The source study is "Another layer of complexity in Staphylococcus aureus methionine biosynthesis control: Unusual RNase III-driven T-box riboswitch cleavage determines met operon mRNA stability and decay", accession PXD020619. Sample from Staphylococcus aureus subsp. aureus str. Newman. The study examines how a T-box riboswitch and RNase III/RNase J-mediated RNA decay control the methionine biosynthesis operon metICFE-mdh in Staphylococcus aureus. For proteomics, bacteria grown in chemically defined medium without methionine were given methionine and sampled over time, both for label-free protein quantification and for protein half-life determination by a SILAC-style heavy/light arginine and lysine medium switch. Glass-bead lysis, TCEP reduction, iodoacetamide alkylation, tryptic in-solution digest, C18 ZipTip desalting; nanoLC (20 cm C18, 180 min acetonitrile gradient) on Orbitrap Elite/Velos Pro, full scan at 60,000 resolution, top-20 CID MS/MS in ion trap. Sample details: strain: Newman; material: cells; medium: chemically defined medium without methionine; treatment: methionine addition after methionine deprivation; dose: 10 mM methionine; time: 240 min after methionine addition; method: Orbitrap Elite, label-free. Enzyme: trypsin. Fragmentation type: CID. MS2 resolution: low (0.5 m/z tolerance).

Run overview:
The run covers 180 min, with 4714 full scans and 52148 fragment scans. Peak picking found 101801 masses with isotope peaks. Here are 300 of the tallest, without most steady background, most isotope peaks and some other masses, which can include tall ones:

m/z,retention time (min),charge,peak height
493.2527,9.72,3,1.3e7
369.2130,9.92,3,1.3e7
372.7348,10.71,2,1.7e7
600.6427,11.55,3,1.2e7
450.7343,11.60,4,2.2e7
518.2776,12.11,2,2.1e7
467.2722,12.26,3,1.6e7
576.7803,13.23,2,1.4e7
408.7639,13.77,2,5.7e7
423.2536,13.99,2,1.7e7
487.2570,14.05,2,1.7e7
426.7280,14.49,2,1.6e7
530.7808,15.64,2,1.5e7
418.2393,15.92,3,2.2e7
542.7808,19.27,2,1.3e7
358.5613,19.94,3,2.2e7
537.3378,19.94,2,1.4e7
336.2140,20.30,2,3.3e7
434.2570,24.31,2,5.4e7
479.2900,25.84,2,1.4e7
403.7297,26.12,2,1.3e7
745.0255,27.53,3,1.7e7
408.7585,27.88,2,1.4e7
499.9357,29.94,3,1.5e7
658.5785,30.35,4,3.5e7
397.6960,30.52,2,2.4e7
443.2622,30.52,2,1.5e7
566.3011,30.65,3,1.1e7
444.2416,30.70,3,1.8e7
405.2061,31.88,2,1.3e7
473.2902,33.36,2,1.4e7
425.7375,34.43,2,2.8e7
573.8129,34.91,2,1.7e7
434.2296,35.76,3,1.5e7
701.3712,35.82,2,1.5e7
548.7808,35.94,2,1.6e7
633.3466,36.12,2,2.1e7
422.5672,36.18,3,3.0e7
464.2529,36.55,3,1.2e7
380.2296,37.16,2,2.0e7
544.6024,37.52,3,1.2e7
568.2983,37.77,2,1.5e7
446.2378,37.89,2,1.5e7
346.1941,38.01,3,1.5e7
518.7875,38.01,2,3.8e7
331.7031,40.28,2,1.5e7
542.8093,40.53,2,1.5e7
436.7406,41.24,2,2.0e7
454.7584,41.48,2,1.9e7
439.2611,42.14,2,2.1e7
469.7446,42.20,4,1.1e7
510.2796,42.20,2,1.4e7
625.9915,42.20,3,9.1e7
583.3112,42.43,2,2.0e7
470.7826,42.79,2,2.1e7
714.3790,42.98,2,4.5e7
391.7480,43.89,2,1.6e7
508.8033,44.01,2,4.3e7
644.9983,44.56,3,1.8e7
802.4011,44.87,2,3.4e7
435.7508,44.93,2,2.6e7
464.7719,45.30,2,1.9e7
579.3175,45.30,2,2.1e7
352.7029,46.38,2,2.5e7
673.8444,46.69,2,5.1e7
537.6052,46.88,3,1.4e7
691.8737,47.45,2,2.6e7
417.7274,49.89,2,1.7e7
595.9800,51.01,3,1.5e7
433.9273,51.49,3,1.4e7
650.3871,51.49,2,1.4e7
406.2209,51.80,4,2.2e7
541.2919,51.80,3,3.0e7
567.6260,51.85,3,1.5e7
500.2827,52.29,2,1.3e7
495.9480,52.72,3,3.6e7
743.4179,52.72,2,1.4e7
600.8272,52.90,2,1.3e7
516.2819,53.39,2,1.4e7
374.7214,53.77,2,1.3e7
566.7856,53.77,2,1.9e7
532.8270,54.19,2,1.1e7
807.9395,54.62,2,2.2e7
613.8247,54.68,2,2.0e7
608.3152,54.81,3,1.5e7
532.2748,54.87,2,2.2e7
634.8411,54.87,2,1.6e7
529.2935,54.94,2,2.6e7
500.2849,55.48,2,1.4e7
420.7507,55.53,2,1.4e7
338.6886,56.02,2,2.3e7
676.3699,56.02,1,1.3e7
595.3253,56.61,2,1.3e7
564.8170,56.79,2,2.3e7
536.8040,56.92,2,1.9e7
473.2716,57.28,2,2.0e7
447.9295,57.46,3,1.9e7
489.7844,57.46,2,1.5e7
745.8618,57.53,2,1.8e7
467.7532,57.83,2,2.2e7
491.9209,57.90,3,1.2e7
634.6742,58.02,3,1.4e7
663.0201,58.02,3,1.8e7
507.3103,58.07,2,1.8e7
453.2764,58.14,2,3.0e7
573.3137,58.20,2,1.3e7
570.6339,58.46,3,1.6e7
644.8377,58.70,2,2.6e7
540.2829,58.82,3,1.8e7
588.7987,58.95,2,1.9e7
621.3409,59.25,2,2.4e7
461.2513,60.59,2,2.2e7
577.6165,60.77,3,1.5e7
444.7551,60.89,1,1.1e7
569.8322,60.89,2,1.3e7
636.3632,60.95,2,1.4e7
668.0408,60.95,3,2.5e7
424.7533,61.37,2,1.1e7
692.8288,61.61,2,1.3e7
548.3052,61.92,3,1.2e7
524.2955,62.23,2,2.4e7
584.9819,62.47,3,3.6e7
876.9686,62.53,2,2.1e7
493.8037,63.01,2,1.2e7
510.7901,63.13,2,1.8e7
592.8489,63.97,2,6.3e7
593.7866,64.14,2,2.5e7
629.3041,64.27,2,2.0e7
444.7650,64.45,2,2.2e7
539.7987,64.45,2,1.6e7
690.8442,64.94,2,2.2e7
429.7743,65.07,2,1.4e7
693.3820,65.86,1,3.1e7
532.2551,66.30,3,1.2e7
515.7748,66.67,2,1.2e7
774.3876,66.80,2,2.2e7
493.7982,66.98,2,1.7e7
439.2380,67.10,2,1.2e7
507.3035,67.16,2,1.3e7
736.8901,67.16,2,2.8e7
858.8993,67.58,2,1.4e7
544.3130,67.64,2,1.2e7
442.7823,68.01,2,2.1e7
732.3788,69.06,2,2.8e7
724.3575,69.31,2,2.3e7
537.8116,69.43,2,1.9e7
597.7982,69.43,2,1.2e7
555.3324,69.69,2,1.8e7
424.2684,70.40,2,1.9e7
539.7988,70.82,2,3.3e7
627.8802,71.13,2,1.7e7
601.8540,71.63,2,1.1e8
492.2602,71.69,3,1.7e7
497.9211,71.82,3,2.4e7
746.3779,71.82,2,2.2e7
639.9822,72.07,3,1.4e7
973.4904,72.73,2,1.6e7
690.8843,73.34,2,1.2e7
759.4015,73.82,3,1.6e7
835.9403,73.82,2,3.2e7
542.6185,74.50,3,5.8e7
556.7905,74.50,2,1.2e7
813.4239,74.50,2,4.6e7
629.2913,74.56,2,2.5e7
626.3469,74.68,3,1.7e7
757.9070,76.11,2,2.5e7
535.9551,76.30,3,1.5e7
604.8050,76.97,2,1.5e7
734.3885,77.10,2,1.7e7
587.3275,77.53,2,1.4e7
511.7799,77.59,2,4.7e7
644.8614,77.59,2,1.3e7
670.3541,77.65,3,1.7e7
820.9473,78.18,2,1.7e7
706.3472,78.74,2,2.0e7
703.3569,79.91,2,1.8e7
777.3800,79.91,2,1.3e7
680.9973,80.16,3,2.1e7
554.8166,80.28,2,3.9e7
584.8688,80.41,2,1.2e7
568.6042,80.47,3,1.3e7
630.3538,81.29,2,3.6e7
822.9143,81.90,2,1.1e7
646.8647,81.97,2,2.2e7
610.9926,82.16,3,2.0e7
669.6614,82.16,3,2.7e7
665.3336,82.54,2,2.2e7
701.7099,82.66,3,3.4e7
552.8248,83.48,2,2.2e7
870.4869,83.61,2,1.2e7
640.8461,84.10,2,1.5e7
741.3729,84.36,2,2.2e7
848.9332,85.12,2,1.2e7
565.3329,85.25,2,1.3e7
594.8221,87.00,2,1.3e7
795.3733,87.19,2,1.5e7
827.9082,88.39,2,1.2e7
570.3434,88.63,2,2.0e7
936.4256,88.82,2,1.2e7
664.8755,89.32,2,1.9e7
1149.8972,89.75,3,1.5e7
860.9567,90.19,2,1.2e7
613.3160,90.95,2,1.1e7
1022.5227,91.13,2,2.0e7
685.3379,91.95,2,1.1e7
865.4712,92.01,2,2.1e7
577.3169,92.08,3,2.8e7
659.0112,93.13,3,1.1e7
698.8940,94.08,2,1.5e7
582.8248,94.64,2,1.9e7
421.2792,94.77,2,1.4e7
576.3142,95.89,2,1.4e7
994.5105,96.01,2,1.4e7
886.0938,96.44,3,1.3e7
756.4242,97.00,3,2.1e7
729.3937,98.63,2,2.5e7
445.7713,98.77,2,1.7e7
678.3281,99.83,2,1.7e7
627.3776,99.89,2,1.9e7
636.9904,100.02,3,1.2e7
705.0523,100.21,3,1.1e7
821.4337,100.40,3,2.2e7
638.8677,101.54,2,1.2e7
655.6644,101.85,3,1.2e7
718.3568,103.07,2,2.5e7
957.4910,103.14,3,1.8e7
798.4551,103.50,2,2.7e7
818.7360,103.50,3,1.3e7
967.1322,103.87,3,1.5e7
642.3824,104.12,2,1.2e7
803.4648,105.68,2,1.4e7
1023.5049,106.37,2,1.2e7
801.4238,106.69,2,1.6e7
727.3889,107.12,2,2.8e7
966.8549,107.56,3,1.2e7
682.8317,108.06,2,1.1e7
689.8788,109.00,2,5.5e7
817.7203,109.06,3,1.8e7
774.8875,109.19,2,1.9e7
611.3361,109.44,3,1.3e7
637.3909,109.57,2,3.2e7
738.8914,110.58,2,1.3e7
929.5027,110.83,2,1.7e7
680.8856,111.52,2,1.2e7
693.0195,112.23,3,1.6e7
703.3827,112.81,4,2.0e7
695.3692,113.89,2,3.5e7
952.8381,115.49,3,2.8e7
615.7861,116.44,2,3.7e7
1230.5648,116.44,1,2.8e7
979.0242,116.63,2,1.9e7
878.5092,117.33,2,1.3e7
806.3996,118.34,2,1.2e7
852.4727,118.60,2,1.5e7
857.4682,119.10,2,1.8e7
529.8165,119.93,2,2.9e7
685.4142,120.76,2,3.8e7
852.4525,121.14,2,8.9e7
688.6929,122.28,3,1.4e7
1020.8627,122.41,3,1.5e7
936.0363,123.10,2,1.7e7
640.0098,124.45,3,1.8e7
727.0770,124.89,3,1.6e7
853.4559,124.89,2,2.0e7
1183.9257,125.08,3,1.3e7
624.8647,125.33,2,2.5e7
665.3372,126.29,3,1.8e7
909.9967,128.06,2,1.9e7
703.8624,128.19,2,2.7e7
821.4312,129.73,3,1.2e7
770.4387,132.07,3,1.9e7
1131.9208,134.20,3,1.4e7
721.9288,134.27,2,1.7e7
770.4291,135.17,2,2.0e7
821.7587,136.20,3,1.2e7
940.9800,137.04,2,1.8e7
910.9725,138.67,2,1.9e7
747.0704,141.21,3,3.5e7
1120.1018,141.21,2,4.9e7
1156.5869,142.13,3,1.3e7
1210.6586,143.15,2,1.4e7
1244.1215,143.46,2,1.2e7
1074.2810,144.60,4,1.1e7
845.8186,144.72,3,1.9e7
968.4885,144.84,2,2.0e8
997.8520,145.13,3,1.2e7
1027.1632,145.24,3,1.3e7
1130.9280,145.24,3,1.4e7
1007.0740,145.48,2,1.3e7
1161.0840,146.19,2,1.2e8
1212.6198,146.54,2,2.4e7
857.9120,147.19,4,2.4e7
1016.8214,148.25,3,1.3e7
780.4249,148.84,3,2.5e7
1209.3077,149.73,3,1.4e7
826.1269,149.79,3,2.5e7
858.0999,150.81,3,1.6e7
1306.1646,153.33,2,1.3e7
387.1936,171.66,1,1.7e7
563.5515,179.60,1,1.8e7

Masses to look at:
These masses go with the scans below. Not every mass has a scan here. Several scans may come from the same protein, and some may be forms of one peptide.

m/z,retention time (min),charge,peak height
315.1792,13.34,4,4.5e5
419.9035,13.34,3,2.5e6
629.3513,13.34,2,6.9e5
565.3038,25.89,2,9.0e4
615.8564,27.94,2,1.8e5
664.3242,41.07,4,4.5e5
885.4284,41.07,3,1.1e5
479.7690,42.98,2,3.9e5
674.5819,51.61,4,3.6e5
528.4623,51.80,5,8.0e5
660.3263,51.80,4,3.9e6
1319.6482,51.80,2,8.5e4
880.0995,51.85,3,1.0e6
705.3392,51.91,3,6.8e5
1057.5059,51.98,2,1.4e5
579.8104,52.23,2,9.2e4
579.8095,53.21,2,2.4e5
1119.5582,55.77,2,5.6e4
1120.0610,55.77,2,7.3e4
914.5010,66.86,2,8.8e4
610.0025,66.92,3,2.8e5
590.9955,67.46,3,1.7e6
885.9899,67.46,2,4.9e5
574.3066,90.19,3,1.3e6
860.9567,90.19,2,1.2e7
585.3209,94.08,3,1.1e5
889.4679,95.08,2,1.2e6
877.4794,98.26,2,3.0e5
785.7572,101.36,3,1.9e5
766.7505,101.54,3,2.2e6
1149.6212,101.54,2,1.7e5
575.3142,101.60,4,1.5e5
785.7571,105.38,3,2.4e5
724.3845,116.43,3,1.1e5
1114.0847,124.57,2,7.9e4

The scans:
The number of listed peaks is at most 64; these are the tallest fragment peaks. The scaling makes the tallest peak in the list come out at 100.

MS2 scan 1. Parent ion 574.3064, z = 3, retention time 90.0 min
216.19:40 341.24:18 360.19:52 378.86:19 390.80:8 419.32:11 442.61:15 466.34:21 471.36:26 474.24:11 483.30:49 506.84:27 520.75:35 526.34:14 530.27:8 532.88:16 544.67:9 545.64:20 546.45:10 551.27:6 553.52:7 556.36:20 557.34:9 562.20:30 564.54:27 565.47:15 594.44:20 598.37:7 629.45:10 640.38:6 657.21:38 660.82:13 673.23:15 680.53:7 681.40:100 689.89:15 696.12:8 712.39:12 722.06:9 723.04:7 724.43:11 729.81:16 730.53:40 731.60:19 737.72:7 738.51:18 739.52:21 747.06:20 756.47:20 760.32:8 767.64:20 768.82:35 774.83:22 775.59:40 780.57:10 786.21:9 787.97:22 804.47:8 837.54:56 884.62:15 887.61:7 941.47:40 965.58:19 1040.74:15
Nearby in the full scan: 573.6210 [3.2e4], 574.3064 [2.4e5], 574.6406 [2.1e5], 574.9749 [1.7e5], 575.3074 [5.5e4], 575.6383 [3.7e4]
Matched peaks: 466.34 (y4), 594.44 (y5), 681.40 (y6), 341.24 (y6²⁺), 780.57 (y7), 390.80 (y7²⁺), 837.54 (y8), 419.32 (y8²⁺), 965.58 (y9), 483.30 (y9²⁺), 532.88 (y10²⁺), 598.37 (y11²⁺), 712.39 (y13²⁺), 768.82 (y14²⁺), 526.34 (b5), 756.47 (b7), 884.62 (b8), 941.47 (b9), 471.36 (b9²⁺), 1040.74 (b10), 520.75 (b10²⁺), 564.54 (b11²⁺), 657.21 (b13²⁺), 787.97 (b15²⁺), 640.38 (b6-NH3), 629.45 (a6), 738.51 (b7-H2O or b14²⁺)
Shortlist: {"ALLNNMVQGVSQGYVK": "almost certain, 99%"}

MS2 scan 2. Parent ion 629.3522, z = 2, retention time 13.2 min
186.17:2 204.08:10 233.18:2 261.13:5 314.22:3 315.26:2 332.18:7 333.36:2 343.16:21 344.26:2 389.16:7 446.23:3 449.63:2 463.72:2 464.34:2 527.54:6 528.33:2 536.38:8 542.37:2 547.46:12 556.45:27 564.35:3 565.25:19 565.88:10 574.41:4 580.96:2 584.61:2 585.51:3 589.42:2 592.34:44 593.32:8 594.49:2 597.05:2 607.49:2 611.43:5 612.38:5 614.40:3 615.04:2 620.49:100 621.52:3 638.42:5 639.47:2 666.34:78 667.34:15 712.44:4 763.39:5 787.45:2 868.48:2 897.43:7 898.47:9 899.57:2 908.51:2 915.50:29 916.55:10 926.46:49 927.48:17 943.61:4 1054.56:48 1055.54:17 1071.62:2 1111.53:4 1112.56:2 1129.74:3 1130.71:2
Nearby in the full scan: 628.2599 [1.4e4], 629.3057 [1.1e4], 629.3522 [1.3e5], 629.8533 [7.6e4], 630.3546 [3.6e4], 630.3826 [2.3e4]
Matched peaks: 204.08 (y2), 332.18 (y3), 592.34 (y5), 915.50 (y8), 1071.62 (y9), 536.38 (y9²⁺), 343.16 (b3), 666.34 (b6), 763.39 (b7), 926.46 (b8), 1054.56 (b9), 1111.53 (b10), 556.45 (b10²⁺), 186.17 (y2-H2O), 314.22 (y3-H2O), 574.41 (y5-H2O), 897.43 (y8-H2O), 547.46 (b10-H2O²⁺), 638.42 (a6), 898.47 (y8-NH3 or a8), 620.49 (p-H2O²⁺), 593.32 (y5 isotope), 667.34 (b6 isotope), 916.55 (y8 isotope), 927.48 (b8 isotope), 1055.54 (b9 isotope), 1112.56 (b10 isotope)
Shortlist: {"SVRPPEPYKGK": "almost certain, 99%"}

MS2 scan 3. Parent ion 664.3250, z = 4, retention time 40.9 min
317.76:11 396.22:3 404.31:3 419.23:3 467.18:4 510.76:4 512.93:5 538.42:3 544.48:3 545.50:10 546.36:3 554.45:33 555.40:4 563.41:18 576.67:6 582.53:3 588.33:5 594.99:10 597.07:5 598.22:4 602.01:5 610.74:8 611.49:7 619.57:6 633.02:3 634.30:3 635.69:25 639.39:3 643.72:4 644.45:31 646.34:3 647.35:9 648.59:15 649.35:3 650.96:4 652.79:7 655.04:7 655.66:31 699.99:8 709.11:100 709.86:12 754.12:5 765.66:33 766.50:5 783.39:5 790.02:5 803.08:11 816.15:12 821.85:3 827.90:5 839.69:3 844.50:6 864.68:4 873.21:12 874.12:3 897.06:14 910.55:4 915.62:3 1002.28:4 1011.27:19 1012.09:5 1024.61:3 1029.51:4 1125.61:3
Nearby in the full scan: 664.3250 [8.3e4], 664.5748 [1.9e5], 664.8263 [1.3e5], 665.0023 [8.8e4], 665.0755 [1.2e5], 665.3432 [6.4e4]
Matched peaks: 419.23 (y3), 545.50 (y9²⁺), 594.99 (y10²⁺), 644.45 (y11²⁺), 709.11 (y12²⁺), 765.66 (y13²⁺), 816.15 (y14²⁺), 873.21 (y15²⁺), 803.08 (y20³⁺), 396.22 (b3), 1024.61 (b8), 1125.61 (b9), 563.41 (b9²⁺), 1011.27 (b17²⁺), 699.99 (y12-H2O²⁺), 317.76 (y5²⁺ or b5-H2O²⁺)
Shortlist: {"M[+15.9949]TFKQEENTIEVVRPSDSKEDR": "almost certain, 99%"}

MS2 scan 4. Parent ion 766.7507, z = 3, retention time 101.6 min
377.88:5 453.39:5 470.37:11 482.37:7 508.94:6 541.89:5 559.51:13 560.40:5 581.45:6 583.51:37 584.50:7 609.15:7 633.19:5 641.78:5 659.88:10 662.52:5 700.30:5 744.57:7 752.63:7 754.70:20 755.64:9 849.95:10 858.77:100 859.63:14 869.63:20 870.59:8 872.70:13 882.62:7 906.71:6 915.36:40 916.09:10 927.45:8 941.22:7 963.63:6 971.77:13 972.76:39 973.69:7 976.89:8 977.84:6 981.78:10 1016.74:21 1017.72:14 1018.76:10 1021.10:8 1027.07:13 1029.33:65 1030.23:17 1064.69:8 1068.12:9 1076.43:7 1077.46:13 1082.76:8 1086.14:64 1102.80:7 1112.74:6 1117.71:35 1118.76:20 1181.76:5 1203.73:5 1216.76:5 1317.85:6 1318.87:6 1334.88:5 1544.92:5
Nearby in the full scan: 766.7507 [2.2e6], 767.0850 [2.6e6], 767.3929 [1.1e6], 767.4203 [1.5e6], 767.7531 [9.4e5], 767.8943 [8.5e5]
Matched peaks: 754.70 (y7), 377.88 (y7²⁺), 869.63 (y8), 1016.74 (y9), 508.94 (y9²⁺), 1117.71 (y10), 559.51 (y10²⁺), 1216.76 (y11), 609.15 (y11²⁺), 1317.85 (y12), 915.36 (y17²⁺), 972.76 (y18²⁺), 1029.33 (y19²⁺), 470.37 (b4), 882.62 (b8), 981.78 (b9), 1082.76 (b10), 541.89 (b10²⁺), 1181.76 (b11), 1544.92 (b14), 927.45 (b17²⁺), 976.89 (b18²⁺), 1027.07 (b19²⁺), 453.39 (b4-NH3), 662.52 (b6-H2O), 1064.69 (b10-H2O), 633.19 (b12-H2O²⁺), 583.51 (y5 or b5), 858.77 (y16²⁺ or b16²⁺), 755.64 (y7 isotope), 870.59 (y8 isotope), 1017.72 (y9 isotope), 1118.76 (y10 isotope), 1318.87 (y12 isotope)
Shortlist: {"KIIDIPSDVTVTFDGNHVTVK": "almost certain, 99%"}

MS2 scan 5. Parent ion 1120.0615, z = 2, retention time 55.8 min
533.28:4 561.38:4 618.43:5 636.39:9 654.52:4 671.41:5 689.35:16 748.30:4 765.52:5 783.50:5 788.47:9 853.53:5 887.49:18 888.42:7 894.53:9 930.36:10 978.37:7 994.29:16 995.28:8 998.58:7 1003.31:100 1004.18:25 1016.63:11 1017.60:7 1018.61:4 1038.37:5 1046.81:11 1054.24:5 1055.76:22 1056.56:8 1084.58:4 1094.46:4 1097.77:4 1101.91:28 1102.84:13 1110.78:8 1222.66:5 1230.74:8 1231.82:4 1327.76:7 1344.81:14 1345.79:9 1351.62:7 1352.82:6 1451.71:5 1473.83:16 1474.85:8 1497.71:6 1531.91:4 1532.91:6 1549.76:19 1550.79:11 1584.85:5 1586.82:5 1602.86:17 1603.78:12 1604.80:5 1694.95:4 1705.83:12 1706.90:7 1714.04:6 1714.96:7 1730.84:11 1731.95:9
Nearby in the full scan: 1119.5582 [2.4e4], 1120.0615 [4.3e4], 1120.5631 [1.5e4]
Matched peaks: 533.28 (y5), 689.35 (y6), 788.47 (y7), 887.49 (y8), 1016.63 (y9), 1230.74 (y11), 1344.81 (y12), 1473.83 (y13), 1602.86 (y14), 1730.84 (y15), 930.36 (y16²⁺), 1054.24 (y18²⁺), 636.39 (b5), 765.52 (b6), 894.53 (b7), 1222.66 (b10), 1351.62 (b11), 1549.76 (b13), 1705.83 (b14), 1046.81 (b18²⁺), 671.41 (y6-H2O), 998.58 (y9-H2O), 1327.76 (y12-NH3), 1584.85 (y14-H2O), 618.43 (b5-H2O), 748.30 (b6-NH3), 1531.91 (b13-H2O), 1532.91 (b13-NH3), 1003.31 (b17²⁺ or y17²⁺), 1110.78 (p-H2O²⁺), 888.42 (y8 isotope), 1017.60 (y9 isotope), 1231.82 (y11 isotope), 1345.79 (y12 isotope), 1474.85 (y13 isotope), 1550.79 (b13 isotope), 1603.78 (y14 isotope), 1706.90 (b14 isotope), 1731.95 (y15 isotope)
Shortlist: {"MTFKQEENTIEVVRPSDSK with an M+1 precursor": "almost certain, 99%"}

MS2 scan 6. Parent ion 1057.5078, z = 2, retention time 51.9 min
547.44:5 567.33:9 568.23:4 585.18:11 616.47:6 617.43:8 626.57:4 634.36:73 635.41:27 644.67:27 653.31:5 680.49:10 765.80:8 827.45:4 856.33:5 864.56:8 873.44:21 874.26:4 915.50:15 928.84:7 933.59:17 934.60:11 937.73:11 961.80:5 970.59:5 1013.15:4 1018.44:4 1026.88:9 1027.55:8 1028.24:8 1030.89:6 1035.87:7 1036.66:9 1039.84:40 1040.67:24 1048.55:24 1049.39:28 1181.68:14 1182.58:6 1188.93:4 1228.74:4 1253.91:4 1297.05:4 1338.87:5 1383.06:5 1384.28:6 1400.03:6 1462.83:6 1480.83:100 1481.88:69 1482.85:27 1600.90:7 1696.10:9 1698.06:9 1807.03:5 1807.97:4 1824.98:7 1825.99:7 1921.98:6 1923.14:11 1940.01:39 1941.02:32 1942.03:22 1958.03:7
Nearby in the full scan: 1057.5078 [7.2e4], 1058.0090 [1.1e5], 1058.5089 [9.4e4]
Against scan 3, this peptide measures about 540.27 Da lighter. Recurring here: scan 3's y11²⁺, y13²⁺ and y15²⁺. Shifted by that mass: scan 3's b9 to 585.18 (b5 here).
Matched peaks: 547.44 (y4), 634.36 (y5), 933.59 (y8), 644.67 (y11²⁺), 765.80 (y13²⁺), 873.44 (y15²⁺), 937.73 (y16²⁺), 585.18 (b5), 827.45 (b7), 1181.68 (b10), 1480.83 (b13), 1696.10 (b15), 1824.98 (b16), 1940.01 (b17), 970.59 (b17²⁺), 616.47 (y5-H2O), 617.43 (y5-NH3), 915.50 (y8-H2O), 567.33 (b5-H2O), 680.49 (b6-H2O), 1462.83 (b13-H2O), 1807.03 (b16-H2O), 1921.98 (b17-H2O), 1048.55 (p-H2O²⁺), 1049.39 (p-NH3²⁺), 635.41 (y5 isotope), 934.60 (y8 isotope), 1182.58 (b10 isotope), 1481.88 (b13 isotope), 1825.99 (b16 isotope), 1941.02 (b17 isotope)
Shortlist: {"[-17.0265]-QEENTIEVVRPSDSKEDR": "almost certain, 99%"}

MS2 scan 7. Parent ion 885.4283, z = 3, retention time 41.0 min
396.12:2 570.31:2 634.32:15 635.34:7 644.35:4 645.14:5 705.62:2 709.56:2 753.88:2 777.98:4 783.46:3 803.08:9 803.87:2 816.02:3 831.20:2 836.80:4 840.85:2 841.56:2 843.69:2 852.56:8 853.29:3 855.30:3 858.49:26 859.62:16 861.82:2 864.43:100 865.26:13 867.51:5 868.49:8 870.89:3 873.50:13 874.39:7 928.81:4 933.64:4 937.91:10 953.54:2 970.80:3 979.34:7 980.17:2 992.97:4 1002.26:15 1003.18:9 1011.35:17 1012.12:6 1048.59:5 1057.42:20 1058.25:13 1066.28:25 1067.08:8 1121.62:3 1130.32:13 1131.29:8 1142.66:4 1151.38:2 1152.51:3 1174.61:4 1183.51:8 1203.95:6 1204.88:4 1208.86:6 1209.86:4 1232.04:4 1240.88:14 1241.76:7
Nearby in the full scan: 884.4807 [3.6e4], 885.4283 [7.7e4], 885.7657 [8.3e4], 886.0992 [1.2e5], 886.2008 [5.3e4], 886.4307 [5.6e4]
The same neutral mass as scan 3, at another charge and at about the same time. Shared peaks include that scan's b3, b17²⁺, y11²⁺, y14²⁺ and y20³⁺.
Matched peaks: 634.32 (y5), 644.35 (y11²⁺), 816.02 (y14²⁺), 937.91 (y16²⁺), 1066.28 (y18²⁺), 1130.32 (y19²⁺), 803.08 (y20³⁺), 396.12 (b3), 953.54 (b16²⁺), 1011.35 (b17²⁺), 1183.51 (b20²⁺), 1240.88 (b21²⁺), 864.43 (y15-H2O²⁺ or y15-NH3²⁺), 1002.26 (y17²⁺ or b17-H2O²⁺), 1057.42 (y18-H2O²⁺ or y18-NH3²⁺), 635.34 (y5 isotope)
Shortlist: {"M[+15.9949]TFKQEENTIEVVRPSDSKEDR": "almost certain, 99%"}

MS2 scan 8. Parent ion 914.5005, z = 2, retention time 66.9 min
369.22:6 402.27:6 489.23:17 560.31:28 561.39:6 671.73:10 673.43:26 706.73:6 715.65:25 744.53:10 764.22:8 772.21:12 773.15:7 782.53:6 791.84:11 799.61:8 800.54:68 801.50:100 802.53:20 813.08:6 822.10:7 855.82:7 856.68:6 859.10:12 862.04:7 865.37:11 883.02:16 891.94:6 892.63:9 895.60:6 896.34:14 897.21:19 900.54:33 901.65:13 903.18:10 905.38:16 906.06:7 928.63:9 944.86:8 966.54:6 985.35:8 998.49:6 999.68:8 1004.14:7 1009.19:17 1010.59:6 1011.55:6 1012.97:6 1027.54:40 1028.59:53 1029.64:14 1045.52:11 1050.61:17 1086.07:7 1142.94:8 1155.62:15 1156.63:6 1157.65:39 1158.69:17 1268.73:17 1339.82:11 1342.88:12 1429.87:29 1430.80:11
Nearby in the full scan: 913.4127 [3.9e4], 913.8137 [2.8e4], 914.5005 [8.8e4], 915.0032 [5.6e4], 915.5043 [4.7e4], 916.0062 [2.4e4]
Matched peaks: 402.27 (y3), 489.23 (y4), 560.31 (y5), 673.43 (y6), 744.53 (y7), 801.50 (y8), 900.54 (y9), 1028.59 (y10), 1157.65 (y11), 1342.88 (y12), 1429.87 (y13), 715.65 (y13²⁺), 772.21 (y14²⁺), 928.63 (b8), 1027.54 (b9), 1155.62 (b11), 1268.73 (b12), 1339.82 (b13), 782.53 (b7-H2O), 800.54 (y15²⁺ or b7), 905.38 (p-H2O²⁺), 561.39 (y5 isotope), 802.53 (y8 isotope), 901.65 (y9 isotope), 1029.64 (y10 isotope), 1156.63 (b11 isotope), 1158.69 (y11 isotope), 1430.80 (y13 isotope)
Shortlist: {"VEGISK[+57.0215]EQVGALASNIR": "more likely than not, 70%"}

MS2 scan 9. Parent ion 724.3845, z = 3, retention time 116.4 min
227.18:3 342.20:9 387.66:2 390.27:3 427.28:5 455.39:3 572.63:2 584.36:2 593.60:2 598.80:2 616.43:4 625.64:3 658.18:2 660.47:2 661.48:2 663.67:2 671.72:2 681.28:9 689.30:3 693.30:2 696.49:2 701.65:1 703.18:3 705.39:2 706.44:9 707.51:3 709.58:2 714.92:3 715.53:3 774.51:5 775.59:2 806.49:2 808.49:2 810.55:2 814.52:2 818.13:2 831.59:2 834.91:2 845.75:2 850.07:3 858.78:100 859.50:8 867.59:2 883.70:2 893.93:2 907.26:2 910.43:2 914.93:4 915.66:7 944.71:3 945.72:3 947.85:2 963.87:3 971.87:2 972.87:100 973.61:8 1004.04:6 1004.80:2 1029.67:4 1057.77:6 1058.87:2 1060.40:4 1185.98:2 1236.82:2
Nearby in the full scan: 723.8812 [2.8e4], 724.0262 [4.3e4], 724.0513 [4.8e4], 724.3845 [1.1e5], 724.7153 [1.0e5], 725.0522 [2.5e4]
Relative to scan 4, the neutral mass is about 127.10 Da lighter. The peaks in common include scan 4's y17²⁺, y18²⁺ and y19²⁺.
Matched peaks: 810.55 (y15²⁺), 858.78 (y16²⁺), 915.66 (y17²⁺), 972.87 (y18²⁺), 1029.67 (y19²⁺), 227.18 (b2), 342.20 (b3), 455.39 (b4), 681.28 (y6-NH3 or y19-NH3³⁺)
Shortlist: {"IIDIPSDVTVTFDGN[+0.9840]HVTVK": "about even, 50%", "IIDIPSDVTVTFDGNHVTVK with an M+1 precursor": "less likely, 5%"}
A deamidated peptide is hard to tell from a heavier isotope of the unmodified one.

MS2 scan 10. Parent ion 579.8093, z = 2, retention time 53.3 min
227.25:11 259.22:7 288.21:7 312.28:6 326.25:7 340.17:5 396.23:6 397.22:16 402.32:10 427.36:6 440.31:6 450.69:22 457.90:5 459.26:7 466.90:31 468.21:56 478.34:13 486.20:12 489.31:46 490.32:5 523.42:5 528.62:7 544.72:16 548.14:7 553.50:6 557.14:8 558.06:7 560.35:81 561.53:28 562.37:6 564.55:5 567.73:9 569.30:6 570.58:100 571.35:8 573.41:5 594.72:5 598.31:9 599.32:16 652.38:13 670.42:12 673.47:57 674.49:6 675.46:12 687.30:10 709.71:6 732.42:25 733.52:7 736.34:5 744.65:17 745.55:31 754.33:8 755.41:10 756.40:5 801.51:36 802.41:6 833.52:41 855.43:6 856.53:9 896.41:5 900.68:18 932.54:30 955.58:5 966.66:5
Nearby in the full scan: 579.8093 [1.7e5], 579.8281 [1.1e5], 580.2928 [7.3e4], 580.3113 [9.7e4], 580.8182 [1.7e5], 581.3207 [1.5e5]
Matched peaks: 288.21 (y2), 402.32 (y3), 489.31 (y4), 560.35 (y5), 673.47 (y6), 801.51 (y8), 900.68 (y9), 259.22 (b2), 486.20 (b5), 599.32 (b6), 670.42 (b7), 340.17 (b3-H2O), 397.22 (b4-H2O), 468.21 (b5-H2O), 652.38 (b7-H2O), 966.66 (b10-H2O), 570.58 (p-H2O²⁺), 490.32 (y4 isotope), 561.53 (y5 isotope), 674.49 (y6 isotope), 802.41 (y8 isotope)
Shortlist: {"EQ[+0.9840]VGALASNIR": "almost certain, 98%"}

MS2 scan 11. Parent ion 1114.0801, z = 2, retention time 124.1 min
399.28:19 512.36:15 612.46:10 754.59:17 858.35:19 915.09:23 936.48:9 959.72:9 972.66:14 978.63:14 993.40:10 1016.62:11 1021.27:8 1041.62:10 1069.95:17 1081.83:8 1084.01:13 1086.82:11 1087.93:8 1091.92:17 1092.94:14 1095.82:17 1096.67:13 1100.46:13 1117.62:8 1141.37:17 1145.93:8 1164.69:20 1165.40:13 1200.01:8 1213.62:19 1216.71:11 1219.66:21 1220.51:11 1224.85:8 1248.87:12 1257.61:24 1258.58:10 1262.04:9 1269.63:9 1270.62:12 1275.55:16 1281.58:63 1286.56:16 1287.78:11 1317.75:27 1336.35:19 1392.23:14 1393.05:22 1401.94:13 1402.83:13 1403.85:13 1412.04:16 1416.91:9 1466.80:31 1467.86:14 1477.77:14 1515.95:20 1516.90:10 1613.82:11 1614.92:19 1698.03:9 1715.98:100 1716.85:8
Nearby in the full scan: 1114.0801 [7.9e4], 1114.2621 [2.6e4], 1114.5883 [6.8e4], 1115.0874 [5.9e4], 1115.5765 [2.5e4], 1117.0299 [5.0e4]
Matched peaks: 754.59 (y7), 1016.62 (y9), 1117.62 (y10), 1216.71 (y11), 1317.75 (y12), 1416.91 (y13), 1715.98 (y16), 915.09 (y17²⁺), 972.66 (y18²⁺), 399.28 (b3), 512.36 (b4), 1716.85 (y16 isotope)
Shortlist: {"[+57.0215]-IIDIPSDVTVTFDGNHVTVK": "less likely, 35%"}

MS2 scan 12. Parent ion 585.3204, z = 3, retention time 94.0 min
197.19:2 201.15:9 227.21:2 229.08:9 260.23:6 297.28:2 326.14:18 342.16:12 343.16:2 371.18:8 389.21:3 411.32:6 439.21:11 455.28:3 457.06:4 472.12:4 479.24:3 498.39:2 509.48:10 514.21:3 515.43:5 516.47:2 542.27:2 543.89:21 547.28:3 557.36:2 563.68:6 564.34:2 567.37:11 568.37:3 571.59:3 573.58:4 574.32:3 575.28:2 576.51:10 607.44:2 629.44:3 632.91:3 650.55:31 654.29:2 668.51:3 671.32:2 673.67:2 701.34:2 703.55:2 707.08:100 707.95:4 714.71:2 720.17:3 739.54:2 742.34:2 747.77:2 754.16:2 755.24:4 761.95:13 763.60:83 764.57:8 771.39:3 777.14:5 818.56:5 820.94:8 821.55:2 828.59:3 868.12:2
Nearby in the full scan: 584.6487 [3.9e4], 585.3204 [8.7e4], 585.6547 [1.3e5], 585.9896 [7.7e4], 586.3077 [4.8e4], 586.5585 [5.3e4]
Matched peaks: 260.23 (y2), 389.21 (y3), 515.43 (y8²⁺), 543.89 (y9²⁺), 650.55 (y11²⁺), 707.08 (y12²⁺), 763.60 (y13²⁺), 509.48 (y13³⁺), 229.08 (b2), 342.16 (b3), 455.28 (b4), 668.51 (b6), 371.18 (y3-H2O), 567.37 (y5-H2O), 576.51 (b10-H2O²⁺), 201.15 (a2)
Shortlist: {"DLILNVGYSH[+57.0215]PVEIK": "more likely than not, 70%"}

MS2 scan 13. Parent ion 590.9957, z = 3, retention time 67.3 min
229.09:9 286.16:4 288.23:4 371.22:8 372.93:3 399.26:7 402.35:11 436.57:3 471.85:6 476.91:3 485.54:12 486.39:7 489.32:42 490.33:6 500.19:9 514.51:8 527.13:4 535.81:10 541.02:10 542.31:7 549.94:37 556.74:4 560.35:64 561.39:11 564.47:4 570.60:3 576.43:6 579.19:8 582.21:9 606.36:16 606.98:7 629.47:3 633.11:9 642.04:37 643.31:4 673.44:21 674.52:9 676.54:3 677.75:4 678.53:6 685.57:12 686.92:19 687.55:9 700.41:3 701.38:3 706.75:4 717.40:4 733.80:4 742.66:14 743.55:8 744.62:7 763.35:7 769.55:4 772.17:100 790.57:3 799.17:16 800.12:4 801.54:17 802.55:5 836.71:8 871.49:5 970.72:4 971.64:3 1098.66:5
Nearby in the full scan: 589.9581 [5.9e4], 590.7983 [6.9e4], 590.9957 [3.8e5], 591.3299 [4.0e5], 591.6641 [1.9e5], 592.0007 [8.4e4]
Against scan 10, the neutral mass is about 612.36 Da heavier. The peaks in common include that scan's y2, y3, y4, y5, y6 and y8. Shifted by that mass: scan 10's b2 to 871.49 (b8 here), b5 to 1098.66 (b11 here).
Matched peaks: 288.23 (y2), 402.35 (y3), 489.32 (y4), 560.35 (y5), 673.44 (y6), 801.54 (y8), 579.19 (y11²⁺), 643.31 (y12²⁺), 686.92 (y13²⁺), 772.17 (y15²⁺), 836.71 (y16²⁺), 229.09 (b2), 286.16 (b3), 399.26 (b4), 871.49 (b8), 514.51 (b10²⁺), 1098.66 (b11), 549.94 (b11²⁺), 606.36 (b12²⁺), 642.04 (b13²⁺), 685.57 (b14²⁺), 742.66 (b15²⁺), 799.17 (b16²⁺), 542.31 (y5-H2O), 541.02 (b11-H2O²⁺), 633.11 (b13-H2O²⁺), 371.22 (a4), 490.33 (y4 isotope), 561.39 (y5 isotope), 674.52 (y6 isotope), 802.55 (y8 isotope)
Shortlist: {"VEGISKEQVGALASNIR": "almost certain, 99%"}

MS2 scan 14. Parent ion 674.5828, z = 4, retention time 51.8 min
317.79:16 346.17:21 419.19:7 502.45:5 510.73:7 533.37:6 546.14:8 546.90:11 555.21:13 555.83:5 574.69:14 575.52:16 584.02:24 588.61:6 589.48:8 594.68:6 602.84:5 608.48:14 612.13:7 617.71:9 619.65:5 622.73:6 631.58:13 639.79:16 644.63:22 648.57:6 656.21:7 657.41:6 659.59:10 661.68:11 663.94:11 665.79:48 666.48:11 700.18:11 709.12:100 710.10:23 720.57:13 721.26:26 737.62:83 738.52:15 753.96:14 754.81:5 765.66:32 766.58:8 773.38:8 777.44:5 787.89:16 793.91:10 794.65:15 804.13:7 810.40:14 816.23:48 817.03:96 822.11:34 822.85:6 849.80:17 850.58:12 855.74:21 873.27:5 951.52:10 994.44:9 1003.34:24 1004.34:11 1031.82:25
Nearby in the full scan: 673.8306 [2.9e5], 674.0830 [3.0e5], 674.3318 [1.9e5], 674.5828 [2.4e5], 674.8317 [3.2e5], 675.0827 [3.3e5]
Matched peaks: 317.79 (y5²⁺), 644.63 (y11²⁺), 709.12 (y12²⁺), 765.66 (y13²⁺), 816.23 (y14²⁺), 822.11 (b6), 951.52 (b7), 533.37 (b8²⁺), 584.02 (b9²⁺), 804.13 (b13²⁺), 1031.82 (b17²⁺)
Shortlist: {"[+57.0215]-MTFKQEENTIEVVRPSDSKEDR": "less likely, 25%", "MTFK[+57.0215]QEENTIEVVRPSDSKEDR": "less likely, 20%", "M[+57.0215]TFKQEENTIEVVRPSDSKEDR": "less likely, 10%", "MTFKQE[+57.0215]ENTIEVVRPSDSKEDR": "less likely, 10%"}
The site of the modification is ambiguous.

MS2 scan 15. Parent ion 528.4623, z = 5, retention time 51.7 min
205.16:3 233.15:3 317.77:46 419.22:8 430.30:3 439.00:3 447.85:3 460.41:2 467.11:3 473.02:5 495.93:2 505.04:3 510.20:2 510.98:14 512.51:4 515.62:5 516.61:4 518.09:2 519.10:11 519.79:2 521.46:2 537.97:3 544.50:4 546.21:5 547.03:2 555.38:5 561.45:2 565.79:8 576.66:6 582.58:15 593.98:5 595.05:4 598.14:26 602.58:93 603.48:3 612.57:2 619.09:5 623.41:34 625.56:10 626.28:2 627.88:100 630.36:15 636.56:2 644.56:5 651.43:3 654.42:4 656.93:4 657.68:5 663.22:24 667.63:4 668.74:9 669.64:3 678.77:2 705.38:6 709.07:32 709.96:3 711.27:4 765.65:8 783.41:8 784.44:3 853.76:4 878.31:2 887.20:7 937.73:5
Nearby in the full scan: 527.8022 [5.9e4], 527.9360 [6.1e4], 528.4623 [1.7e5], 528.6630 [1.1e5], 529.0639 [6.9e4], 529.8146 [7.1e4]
Compared with scan 3, the neutral mass is about 16.00 Da lighter. Recurring here: that scan's y3, y11²⁺, y12²⁺ and y13²⁺.
Matched peaks: 419.22 (y3), 317.77 (y5²⁺), 644.56 (y11²⁺), 709.07 (y12²⁺), 765.65 (y13²⁺), 510.98 (y13³⁺), 582.58 (y15³⁺), 625.56 (y16³⁺), 668.74 (y17³⁺), 233.15 (b2), 205.16 (a2)
Shortlist: {"MTFKQEENTIEVVRPSDSKEDR": "almost certain, 99%"}

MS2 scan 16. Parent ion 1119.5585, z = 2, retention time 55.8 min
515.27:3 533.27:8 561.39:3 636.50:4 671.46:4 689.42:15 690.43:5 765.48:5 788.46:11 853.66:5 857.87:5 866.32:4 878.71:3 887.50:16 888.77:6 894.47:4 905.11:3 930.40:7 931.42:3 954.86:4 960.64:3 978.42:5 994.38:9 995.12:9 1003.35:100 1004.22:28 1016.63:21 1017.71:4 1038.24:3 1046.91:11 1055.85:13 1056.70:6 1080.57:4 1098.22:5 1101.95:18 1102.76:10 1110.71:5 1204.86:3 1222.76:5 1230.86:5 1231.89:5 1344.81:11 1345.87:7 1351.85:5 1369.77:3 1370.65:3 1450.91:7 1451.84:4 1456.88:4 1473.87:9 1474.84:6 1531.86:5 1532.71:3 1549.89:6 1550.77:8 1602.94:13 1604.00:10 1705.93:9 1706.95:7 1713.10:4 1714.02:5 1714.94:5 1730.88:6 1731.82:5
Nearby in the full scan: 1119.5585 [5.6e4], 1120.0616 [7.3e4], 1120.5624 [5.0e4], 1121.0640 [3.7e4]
Matched peaks: 533.27 (y5), 689.42 (y6), 788.46 (y7), 887.50 (y8), 1016.63 (y9), 1230.86 (y11), 1344.81 (y12), 1473.87 (y13), 1602.94 (y14), 1730.88 (y15), 636.50 (b5), 765.48 (b6), 894.47 (b7), 1222.76 (b10), 1351.85 (b11), 1450.91 (b12), 1549.89 (b13), 1705.93 (b14), 1046.91 (b18²⁺), 515.27 (y5-H2O), 671.46 (y6-H2O), 1456.88 (y13-NH3), 1531.86 (b13-H2O), 1003.35 (b17²⁺ or y17²⁺), 1110.71 (p-H2O²⁺), 690.43 (y6 isotope), 1017.71 (y9 isotope), 1345.87 (y12 isotope), 1451.84 (b12 isotope), 1474.84 (y13 isotope), 1532.71 (b13-H2O isotope), 1604.00 (y14 isotope), 1706.95 (b14 isotope), 1731.82 (y15 isotope)
Shortlist: {"MTFKQEENTIEVVRPSDSK": "almost certain, 99%"}

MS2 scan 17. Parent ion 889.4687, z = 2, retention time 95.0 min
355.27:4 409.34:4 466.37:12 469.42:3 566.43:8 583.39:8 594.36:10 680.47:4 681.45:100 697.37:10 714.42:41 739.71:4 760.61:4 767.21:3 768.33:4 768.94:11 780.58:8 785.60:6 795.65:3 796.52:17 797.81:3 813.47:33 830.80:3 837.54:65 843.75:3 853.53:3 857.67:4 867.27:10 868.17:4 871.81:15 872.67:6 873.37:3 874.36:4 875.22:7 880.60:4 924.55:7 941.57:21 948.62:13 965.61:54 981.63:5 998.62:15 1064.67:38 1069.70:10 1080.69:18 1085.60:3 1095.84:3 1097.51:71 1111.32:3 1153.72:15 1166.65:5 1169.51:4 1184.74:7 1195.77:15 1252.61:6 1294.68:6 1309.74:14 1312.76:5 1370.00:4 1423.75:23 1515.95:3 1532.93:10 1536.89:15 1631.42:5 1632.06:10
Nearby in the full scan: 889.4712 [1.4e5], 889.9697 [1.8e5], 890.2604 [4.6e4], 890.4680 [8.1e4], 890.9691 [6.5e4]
Against scan 1, this peptide measures about 57.03 Da heavier. Shared peaks include scan 1's y4, y5, y6, y7, y8, y9 and y14²⁺. Moved by the same mass: scan 1's b5 to 583.39, b7 to 813.47, b8 to 941.57, b9 to 998.62, b10 to 1097.51.
Matched peaks: 409.34 (y3), 466.37 (y4), 594.36 (y5), 681.45 (y6), 780.58 (y7), 837.54 (y8), 965.61 (y9), 1064.67 (y10), 1195.77 (y11), 1309.74 (y12), 1423.75 (y13), 1536.89 (y14), 768.94 (y14²⁺), 355.27 (b3), 469.42 (b4), 583.39 (b5), 714.42 (b6), 813.47 (b7), 941.57 (b8), 998.62 (b9), 1097.51 (b10), 1184.74 (b11), 1312.76 (b12), 1532.93 (b14), 948.62 (y9-NH3), 566.43 (b5-NH3), 697.37 (b6-NH3), 795.65 (b7-H2O), 796.52 (b7-NH3), 924.55 (b8-NH3), 981.63 (b9-NH3), 1080.69 (b10-NH3), 1166.65 (b11-H2O), 1294.68 (b12-H2O), 1515.95 (b14-NH3), 785.60 (a7), 1069.70 (a10), 1632.06 (b15 or y15-H2O), 880.60 (p-H2O²⁺)
Shortlist: {"[+57.0215]-ALLNNMVQGVSQGYVK": "about even, 60%"}

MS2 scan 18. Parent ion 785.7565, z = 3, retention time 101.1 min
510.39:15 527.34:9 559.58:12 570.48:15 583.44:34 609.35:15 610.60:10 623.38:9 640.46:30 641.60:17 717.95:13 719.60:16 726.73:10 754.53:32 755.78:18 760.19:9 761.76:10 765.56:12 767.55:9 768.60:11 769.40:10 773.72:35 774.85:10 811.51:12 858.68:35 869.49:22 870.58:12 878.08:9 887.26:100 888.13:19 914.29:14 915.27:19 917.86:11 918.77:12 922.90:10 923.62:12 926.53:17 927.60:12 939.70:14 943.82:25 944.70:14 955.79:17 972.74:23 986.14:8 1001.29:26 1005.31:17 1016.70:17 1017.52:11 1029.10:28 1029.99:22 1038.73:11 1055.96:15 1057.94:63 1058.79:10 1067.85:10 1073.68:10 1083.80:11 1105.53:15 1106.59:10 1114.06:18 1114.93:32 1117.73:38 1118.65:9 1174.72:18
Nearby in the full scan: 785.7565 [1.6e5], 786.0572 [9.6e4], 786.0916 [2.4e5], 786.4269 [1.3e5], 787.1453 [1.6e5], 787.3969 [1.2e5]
Matched peaks: 583.44 (y5), 754.53 (y7), 869.49 (y8), 1016.70 (y9), 1117.73 (y10), 559.58 (y10²⁺), 858.68 (y16²⁺), 915.27 (y17²⁺), 1001.29 (y18²⁺), 1057.94 (y19²⁺), 527.34 (b4), 640.46 (b5), 939.70 (b8), 1038.73 (b9), 570.48 (b10²⁺), 887.26 (b16²⁺), 955.79 (b17²⁺), 1005.31 (b18²⁺), 510.39 (b4-NH3), 870.58 (y8 isotope), 1017.52 (y9 isotope), 1118.65 (y10 isotope)
Shortlist: {"KIID[+57.0215]IPSDVTVTFDGNHVTVK": "less likely, 30%", "[+57.0215]-KIIDIPSDVTVTFDGNHVTVK": "less likely, 20%", "K[+57.0215]IIDIPSDVTVTFDGNHVTVK": "less likely, 20%"}
The site of the modification is ambiguous.

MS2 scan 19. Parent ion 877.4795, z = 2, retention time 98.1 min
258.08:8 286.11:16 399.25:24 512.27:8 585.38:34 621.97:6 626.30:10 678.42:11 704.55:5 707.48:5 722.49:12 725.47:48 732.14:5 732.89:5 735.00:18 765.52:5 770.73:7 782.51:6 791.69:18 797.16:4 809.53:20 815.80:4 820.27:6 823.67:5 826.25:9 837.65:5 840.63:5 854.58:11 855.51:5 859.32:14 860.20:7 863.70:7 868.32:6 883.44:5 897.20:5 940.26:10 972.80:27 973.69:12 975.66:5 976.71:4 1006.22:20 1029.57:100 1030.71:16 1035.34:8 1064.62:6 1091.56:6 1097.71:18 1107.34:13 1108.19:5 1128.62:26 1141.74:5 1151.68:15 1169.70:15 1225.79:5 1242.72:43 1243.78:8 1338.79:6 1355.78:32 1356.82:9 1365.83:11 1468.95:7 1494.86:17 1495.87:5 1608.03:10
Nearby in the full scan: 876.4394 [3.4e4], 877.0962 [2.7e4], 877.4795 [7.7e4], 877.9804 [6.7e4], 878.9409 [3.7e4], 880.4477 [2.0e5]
Matched peaks: 585.38 (y5), 722.49 (y6), 809.53 (y7), 1029.57 (y9), 1128.62 (y10), 1242.72 (y11), 621.97 (y11²⁺), 1355.78 (y12), 678.42 (y12²⁺), 1468.95 (y13), 735.00 (y13²⁺), 791.69 (y14²⁺), 286.11 (b2), 399.25 (b3), 512.27 (b4), 626.30 (b5), 725.47 (b6), 782.51 (b7), 1169.70 (b10), 1365.83 (b12), 1494.86 (b13), 1608.03 (b14), 704.55 (y6-H2O), 1225.79 (y11-NH3), 1338.79 (y12-NH3), 707.48 (b6-H2O), 765.52 (b7-NH3), 1151.68 (b10-H2O), 258.08 (a2), 1141.74 (a10), 1030.71 (y9 isotope), 1243.78 (y11 isotope), 1356.82 (y12 isotope), 1495.87 (b13 isotope)
Shortlist: {"[+57.0215]-DLILNVGYSHPVEIK": "more likely than not, 65%", "D[+57.0215]LILNVGYSHPVEIK": "less likely, 5%"}
The site of the modification is ambiguous.

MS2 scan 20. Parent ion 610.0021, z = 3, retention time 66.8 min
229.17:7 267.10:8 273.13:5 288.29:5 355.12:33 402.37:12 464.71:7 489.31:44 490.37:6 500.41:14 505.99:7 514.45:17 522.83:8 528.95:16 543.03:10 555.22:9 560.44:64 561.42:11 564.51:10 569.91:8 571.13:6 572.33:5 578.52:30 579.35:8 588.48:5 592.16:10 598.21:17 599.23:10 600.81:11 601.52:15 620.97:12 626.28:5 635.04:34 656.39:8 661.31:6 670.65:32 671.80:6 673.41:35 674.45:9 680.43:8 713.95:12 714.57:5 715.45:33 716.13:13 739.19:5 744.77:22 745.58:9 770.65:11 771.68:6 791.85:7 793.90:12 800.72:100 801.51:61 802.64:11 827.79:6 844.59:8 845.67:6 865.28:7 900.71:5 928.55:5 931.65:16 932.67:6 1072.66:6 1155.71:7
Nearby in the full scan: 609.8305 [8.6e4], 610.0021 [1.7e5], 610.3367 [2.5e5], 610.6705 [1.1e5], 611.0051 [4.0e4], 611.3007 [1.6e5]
Matched peaks: 288.29 (y2), 402.37 (y3), 489.31 (y4), 560.44 (y5), 673.41 (y6), 744.77 (y7), 900.71 (y9), 715.45 (y13²⁺), 800.72 (y15²⁺), 865.28 (y16²⁺), 229.17 (b2), 928.55 (b8), 514.45 (b9²⁺), 543.03 (b10²⁺), 1155.71 (b11), 578.52 (b11²⁺), 635.04 (b12²⁺), 670.65 (b13²⁺), 713.95 (b14²⁺), 827.79 (b16²⁺), 656.39 (y6-NH3), 490.37 (y4 isotope), 561.42 (y5 isotope), 674.45 (y6 isotope), 745.58 (y7 isotope)
Shortlist: {"VEGISK[+57.0215]EQVGALASNIR": "less likely, 25%", "VEGISKE[+57.0215]QVGALASNIR": "less likely, 20%"}
The site of the modification is ambiguous.

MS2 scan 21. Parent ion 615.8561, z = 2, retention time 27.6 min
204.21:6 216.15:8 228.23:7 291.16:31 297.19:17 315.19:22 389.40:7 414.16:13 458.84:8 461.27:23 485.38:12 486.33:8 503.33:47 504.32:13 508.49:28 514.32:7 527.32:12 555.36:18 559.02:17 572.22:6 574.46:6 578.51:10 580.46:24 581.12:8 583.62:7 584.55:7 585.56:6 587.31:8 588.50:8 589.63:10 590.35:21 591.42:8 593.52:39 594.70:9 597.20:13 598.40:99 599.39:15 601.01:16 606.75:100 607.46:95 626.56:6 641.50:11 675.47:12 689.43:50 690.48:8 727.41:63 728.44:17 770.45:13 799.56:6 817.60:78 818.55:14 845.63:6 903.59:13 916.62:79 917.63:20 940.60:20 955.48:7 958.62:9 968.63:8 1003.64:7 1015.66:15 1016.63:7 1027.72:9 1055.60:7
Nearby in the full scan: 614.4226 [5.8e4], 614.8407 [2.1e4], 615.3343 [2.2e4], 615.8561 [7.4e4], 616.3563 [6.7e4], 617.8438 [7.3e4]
Matched peaks: no ion series assigned
Shortlist: no confident match

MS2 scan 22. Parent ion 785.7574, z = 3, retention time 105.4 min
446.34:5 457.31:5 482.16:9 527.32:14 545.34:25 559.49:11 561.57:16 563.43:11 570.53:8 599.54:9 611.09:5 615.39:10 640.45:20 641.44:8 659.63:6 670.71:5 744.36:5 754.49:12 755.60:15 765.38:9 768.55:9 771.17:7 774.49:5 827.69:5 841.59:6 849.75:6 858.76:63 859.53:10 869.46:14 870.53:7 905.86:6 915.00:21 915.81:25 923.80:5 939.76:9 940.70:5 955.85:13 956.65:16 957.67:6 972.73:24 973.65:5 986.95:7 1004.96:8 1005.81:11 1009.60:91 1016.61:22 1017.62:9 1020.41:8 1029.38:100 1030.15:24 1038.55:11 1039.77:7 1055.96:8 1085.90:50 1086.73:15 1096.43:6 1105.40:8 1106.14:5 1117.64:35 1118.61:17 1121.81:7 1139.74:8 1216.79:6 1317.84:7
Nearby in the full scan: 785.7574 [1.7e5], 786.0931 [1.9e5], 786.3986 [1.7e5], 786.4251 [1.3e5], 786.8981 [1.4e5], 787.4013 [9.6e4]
Against scan 4, this peptide measures about 57.02 Da heavier. Recurring here: scan 4's y9, y10, y10²⁺, y11, y12, y17²⁺, y18²⁺ and y19²⁺. Moved by the same mass, divided by the ion's charge: that scan's b4 to 527.32, b9 to 1038.55, b10 to 1139.74, b10²⁺ to 570.53, b17²⁺ to 955.85.
Matched peaks: 446.34 (y4), 754.49 (y7), 869.46 (y8), 1016.61 (y9), 1117.64 (y10), 559.49 (y10²⁺), 1216.79 (y11), 1317.84 (y12), 659.63 (y12²⁺), 858.76 (y16²⁺), 915.00 (y17²⁺), 972.73 (y18²⁺), 1029.38 (y19²⁺), 1085.90 (y20²⁺), 527.32 (b4), 640.45 (b5), 1038.55 (b9), 1139.74 (b10), 570.53 (b10²⁺), 955.85 (b17²⁺), 1055.96 (b19²⁺), 1105.40 (b20²⁺), 561.57 (b10-H2O²⁺), 641.44 (b5 isotope), 870.53 (y8 isotope), 1017.62 (y9 isotope), 1118.61 (y10 isotope)
Shortlist: {"K[+57.0215]IIDIPSDVTVTFDGNHVTVK": "about even, 50%", "[+57.0215]-KIIDIPSDVTVTFDGNHVTVK": "less likely, 35%"}
The site of the modification is ambiguous.

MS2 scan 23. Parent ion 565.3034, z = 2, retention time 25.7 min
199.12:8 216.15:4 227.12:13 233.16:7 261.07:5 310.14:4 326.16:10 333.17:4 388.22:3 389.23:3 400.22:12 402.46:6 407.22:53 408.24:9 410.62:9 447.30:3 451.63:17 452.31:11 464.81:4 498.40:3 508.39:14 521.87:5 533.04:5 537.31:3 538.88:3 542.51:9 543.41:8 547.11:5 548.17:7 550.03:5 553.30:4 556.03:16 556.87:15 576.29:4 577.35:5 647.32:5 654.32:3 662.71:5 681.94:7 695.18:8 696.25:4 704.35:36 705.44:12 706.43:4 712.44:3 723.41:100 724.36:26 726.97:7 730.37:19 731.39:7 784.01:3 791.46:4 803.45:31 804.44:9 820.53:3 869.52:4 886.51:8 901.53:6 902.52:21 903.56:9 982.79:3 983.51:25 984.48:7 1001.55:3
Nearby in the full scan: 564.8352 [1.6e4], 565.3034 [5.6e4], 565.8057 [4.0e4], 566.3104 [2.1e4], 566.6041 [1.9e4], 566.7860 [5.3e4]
Matched peaks: 310.14 (y2), 407.22 (y3), 730.37 (y6), 886.51 (y7), 400.22 (b3), 723.41 (b6), 820.53 (b7), 983.51 (b8), 712.44 (y6-H2O), 869.52 (y7-NH3), 227.12 (b2-NH3), 576.29 (b5-H2O), 577.35 (b5-NH3), 803.45 (b7-NH3), 216.15 (a2), 408.24 (y3 isotope), 724.36 (b6 isotope), 731.39 (y6 isotope), 804.44 (b7-NH3 isotope), 984.48 (b8 isotope)
Shortlist: {"[+57.0215]-SVRPPEPYK": "about even, 55%"}

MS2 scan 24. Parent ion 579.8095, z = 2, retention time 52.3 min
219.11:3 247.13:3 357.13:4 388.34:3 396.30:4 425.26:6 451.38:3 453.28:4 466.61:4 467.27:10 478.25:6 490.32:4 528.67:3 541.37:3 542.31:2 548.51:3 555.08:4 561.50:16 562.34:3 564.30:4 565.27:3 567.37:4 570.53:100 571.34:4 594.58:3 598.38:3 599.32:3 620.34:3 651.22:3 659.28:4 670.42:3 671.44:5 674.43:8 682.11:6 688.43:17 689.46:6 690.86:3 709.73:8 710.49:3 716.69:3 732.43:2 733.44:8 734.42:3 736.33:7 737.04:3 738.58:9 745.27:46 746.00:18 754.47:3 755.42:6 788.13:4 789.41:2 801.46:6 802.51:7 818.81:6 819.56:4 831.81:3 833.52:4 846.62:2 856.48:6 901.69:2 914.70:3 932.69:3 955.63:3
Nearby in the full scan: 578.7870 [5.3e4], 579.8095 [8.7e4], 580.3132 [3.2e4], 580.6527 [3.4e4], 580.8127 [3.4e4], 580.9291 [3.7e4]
Matched peaks: 490.32 (y4), 561.50 (y5), 674.43 (y6), 745.27 (y7), 802.51 (y8), 901.69 (y9), 357.13 (b3), 598.38 (b6), 396.30 (b4-H2O), 467.27 (b5-H2O), 738.58 (b8-H2O), 570.53 (p-H2O²⁺), 562.34 (y5 isotope)
Shortlist: {"EQVGALASN[+0.9840]IR": "highly likely, 95%"}

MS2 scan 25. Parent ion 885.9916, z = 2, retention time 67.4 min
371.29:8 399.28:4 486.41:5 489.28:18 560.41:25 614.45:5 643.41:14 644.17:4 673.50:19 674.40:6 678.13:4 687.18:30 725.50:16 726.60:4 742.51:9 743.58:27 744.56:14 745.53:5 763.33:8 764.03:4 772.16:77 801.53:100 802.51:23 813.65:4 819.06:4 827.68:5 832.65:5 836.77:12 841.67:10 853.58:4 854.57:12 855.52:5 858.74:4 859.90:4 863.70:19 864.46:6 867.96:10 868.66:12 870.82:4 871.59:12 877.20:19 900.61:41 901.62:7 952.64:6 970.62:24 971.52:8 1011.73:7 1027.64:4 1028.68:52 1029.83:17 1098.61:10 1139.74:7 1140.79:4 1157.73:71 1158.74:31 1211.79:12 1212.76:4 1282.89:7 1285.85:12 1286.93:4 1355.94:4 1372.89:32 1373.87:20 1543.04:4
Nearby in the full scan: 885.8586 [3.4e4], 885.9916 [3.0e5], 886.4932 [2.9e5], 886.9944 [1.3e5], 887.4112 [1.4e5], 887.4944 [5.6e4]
Same neutral mass as scan 13, in a different charge state and at about the same time. Recurring here: that scan's y4, y5, y6, y8, y12²⁺, y13²⁺, y15²⁺ and y16²⁺.
Matched peaks: 489.28 (y4), 560.41 (y5), 673.50 (y6), 744.56 (y7), 801.53 (y8), 900.61 (y9), 1028.68 (y10), 1157.73 (y11), 1285.85 (y12), 643.41 (y12²⁺), 1372.89 (y13), 687.18 (y13²⁺), 1543.04 (y15), 772.16 (y15²⁺), 836.77 (y16²⁺), 399.28 (b4), 486.41 (b5), 614.45 (b6), 743.58 (b7), 871.59 (b8), 970.62 (b9), 1027.64 (b10), 1098.61 (b11), 1211.79 (b12), 1282.89 (b13), 742.51 (b15²⁺), 1011.73 (y10-NH3), 1139.74 (y11-H2O), 1355.94 (y13-NH3), 827.68 (y16-H2O²⁺), 725.50 (b7-H2O), 853.58 (b8-H2O), 854.57 (b8-NH3), 952.64 (b9-H2O), 371.29 (a4), 877.20 (p-H2O²⁺), 674.40 (y6 isotope), 745.53 (y7 isotope), 802.51 (y8 isotope), 855.52 (b8-NH3 isotope), 901.62 (y9 isotope), 971.52 (b9 isotope), 1029.83 (y10 isotope), 1158.74 (y11 isotope), 1212.76 (b12 isotope), 1286.93 (y12 isotope), 1373.87 (y13 isotope)
Shortlist: {"VEGISKEQVGALASNIR": "almost certain, 99%"}

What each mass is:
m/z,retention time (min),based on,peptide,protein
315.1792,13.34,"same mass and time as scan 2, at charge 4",SVRPPEPYKGK,rplF
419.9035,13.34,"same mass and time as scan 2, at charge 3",SVRPPEPYKGK,rplF
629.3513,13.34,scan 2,SVRPPEPYKGK,rplF
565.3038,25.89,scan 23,[+57.0215]-SVRPPEPYK (uncertain),"rplF, if the peptide is right"
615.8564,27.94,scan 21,unknown,-
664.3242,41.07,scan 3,M[+15.9949]TFKQEENTIEVVRPSDSKEDR,rplF
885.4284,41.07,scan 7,M[+15.9949]TFKQEENTIEVVRPSDSKEDR,rplF
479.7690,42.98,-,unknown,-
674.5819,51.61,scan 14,[+57.0215]-MTFKQEENTIEVVRPSDSKEDR (only a guess),"rplF, if the peptide is right"
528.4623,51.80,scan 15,MTFKQEENTIEVVRPSDSKEDR,rplF
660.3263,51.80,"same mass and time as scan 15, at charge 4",MTFKQEENTIEVVRPSDSKEDR,rplF
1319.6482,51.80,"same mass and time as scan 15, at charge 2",MTFKQEENTIEVVRPSDSKEDR,rplF
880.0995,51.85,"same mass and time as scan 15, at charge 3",MTFKQEENTIEVVRPSDSKEDR,rplF
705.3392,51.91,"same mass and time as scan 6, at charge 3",[-17.0265]-QEENTIEVVRPSDSKEDR,rplF
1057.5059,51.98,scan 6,[-17.0265]-QEENTIEVVRPSDSKEDR,rplF
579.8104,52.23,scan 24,EQVGALASN[+0.9840]IR,rplF
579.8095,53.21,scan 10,EQ[+0.9840]VGALASNIR,rplF
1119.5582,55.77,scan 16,MTFKQEENTIEVVRPSDSK,rplF
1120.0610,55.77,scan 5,MTFKQEENTIEVVRPSDSK with an M+1 precursor,rplF
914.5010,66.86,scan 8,VEGISK[+57.0215]EQVGALASNIR (uncertain),"rplF, if the peptide is right"
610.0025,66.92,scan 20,VEGISK[+57.0215]EQVGALASNIR (only a guess),"rplF, if the peptide is right"
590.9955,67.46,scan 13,VEGISKEQVGALASNIR,rplF
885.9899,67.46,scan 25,VEGISKEQVGALASNIR,rplF
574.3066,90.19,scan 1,ALLNNMVQGVSQGYVK,rplF
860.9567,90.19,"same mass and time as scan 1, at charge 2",ALLNNMVQGVSQGYVK,rplF
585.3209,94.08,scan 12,DLILNVGYSH[+57.0215]PVEIK (uncertain),"rplF, if the peptide is right"
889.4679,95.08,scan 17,[+57.0215]-ALLNNMVQGVSQGYVK (uncertain),"rplF, if the peptide is right"
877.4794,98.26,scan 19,[+57.0215]-DLILNVGYSHPVEIK (uncertain),"rplF, if the peptide is right"
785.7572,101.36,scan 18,KIID[+57.0215]IPSDVTVTFDGNHVTVK (only a guess),"rplF, if the peptide is right"
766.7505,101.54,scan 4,KIIDIPSDVTVTFDGNHVTVK,rplF
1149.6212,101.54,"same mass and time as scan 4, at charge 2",KIIDIPSDVTVTFDGNHVTVK,rplF
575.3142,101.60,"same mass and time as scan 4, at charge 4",KIIDIPSDVTVTFDGNHVTVK,rplF
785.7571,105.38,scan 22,K[+57.0215]IIDIPSDVTVTFDGNHVTVK (site uncertain),rplF
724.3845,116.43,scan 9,IIDIPSDVTVTFDGN[+0.9840]HVTVK (uncertain),"rplF, if the peptide is right"
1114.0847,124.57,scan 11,[+57.0215]-IIDIPSDVTVTFDGNHVTVK (only a guess),"rplF, if the peptide is right"

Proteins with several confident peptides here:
- Scans 1, 2, 3, 4, 5, 6, 7, 10, 13, 15, 16, 22, 24 and 25: 8 peptides of Large ribosomal subunit protein uL6 (rplF, A6QJ77). These scans cover residues 7-27, 41-62, 70-85 and 133-160 of its 178 residues. Scans 8, 9, 11, 12, 14, 17, 18, 19, 20 and 23 may belong here too.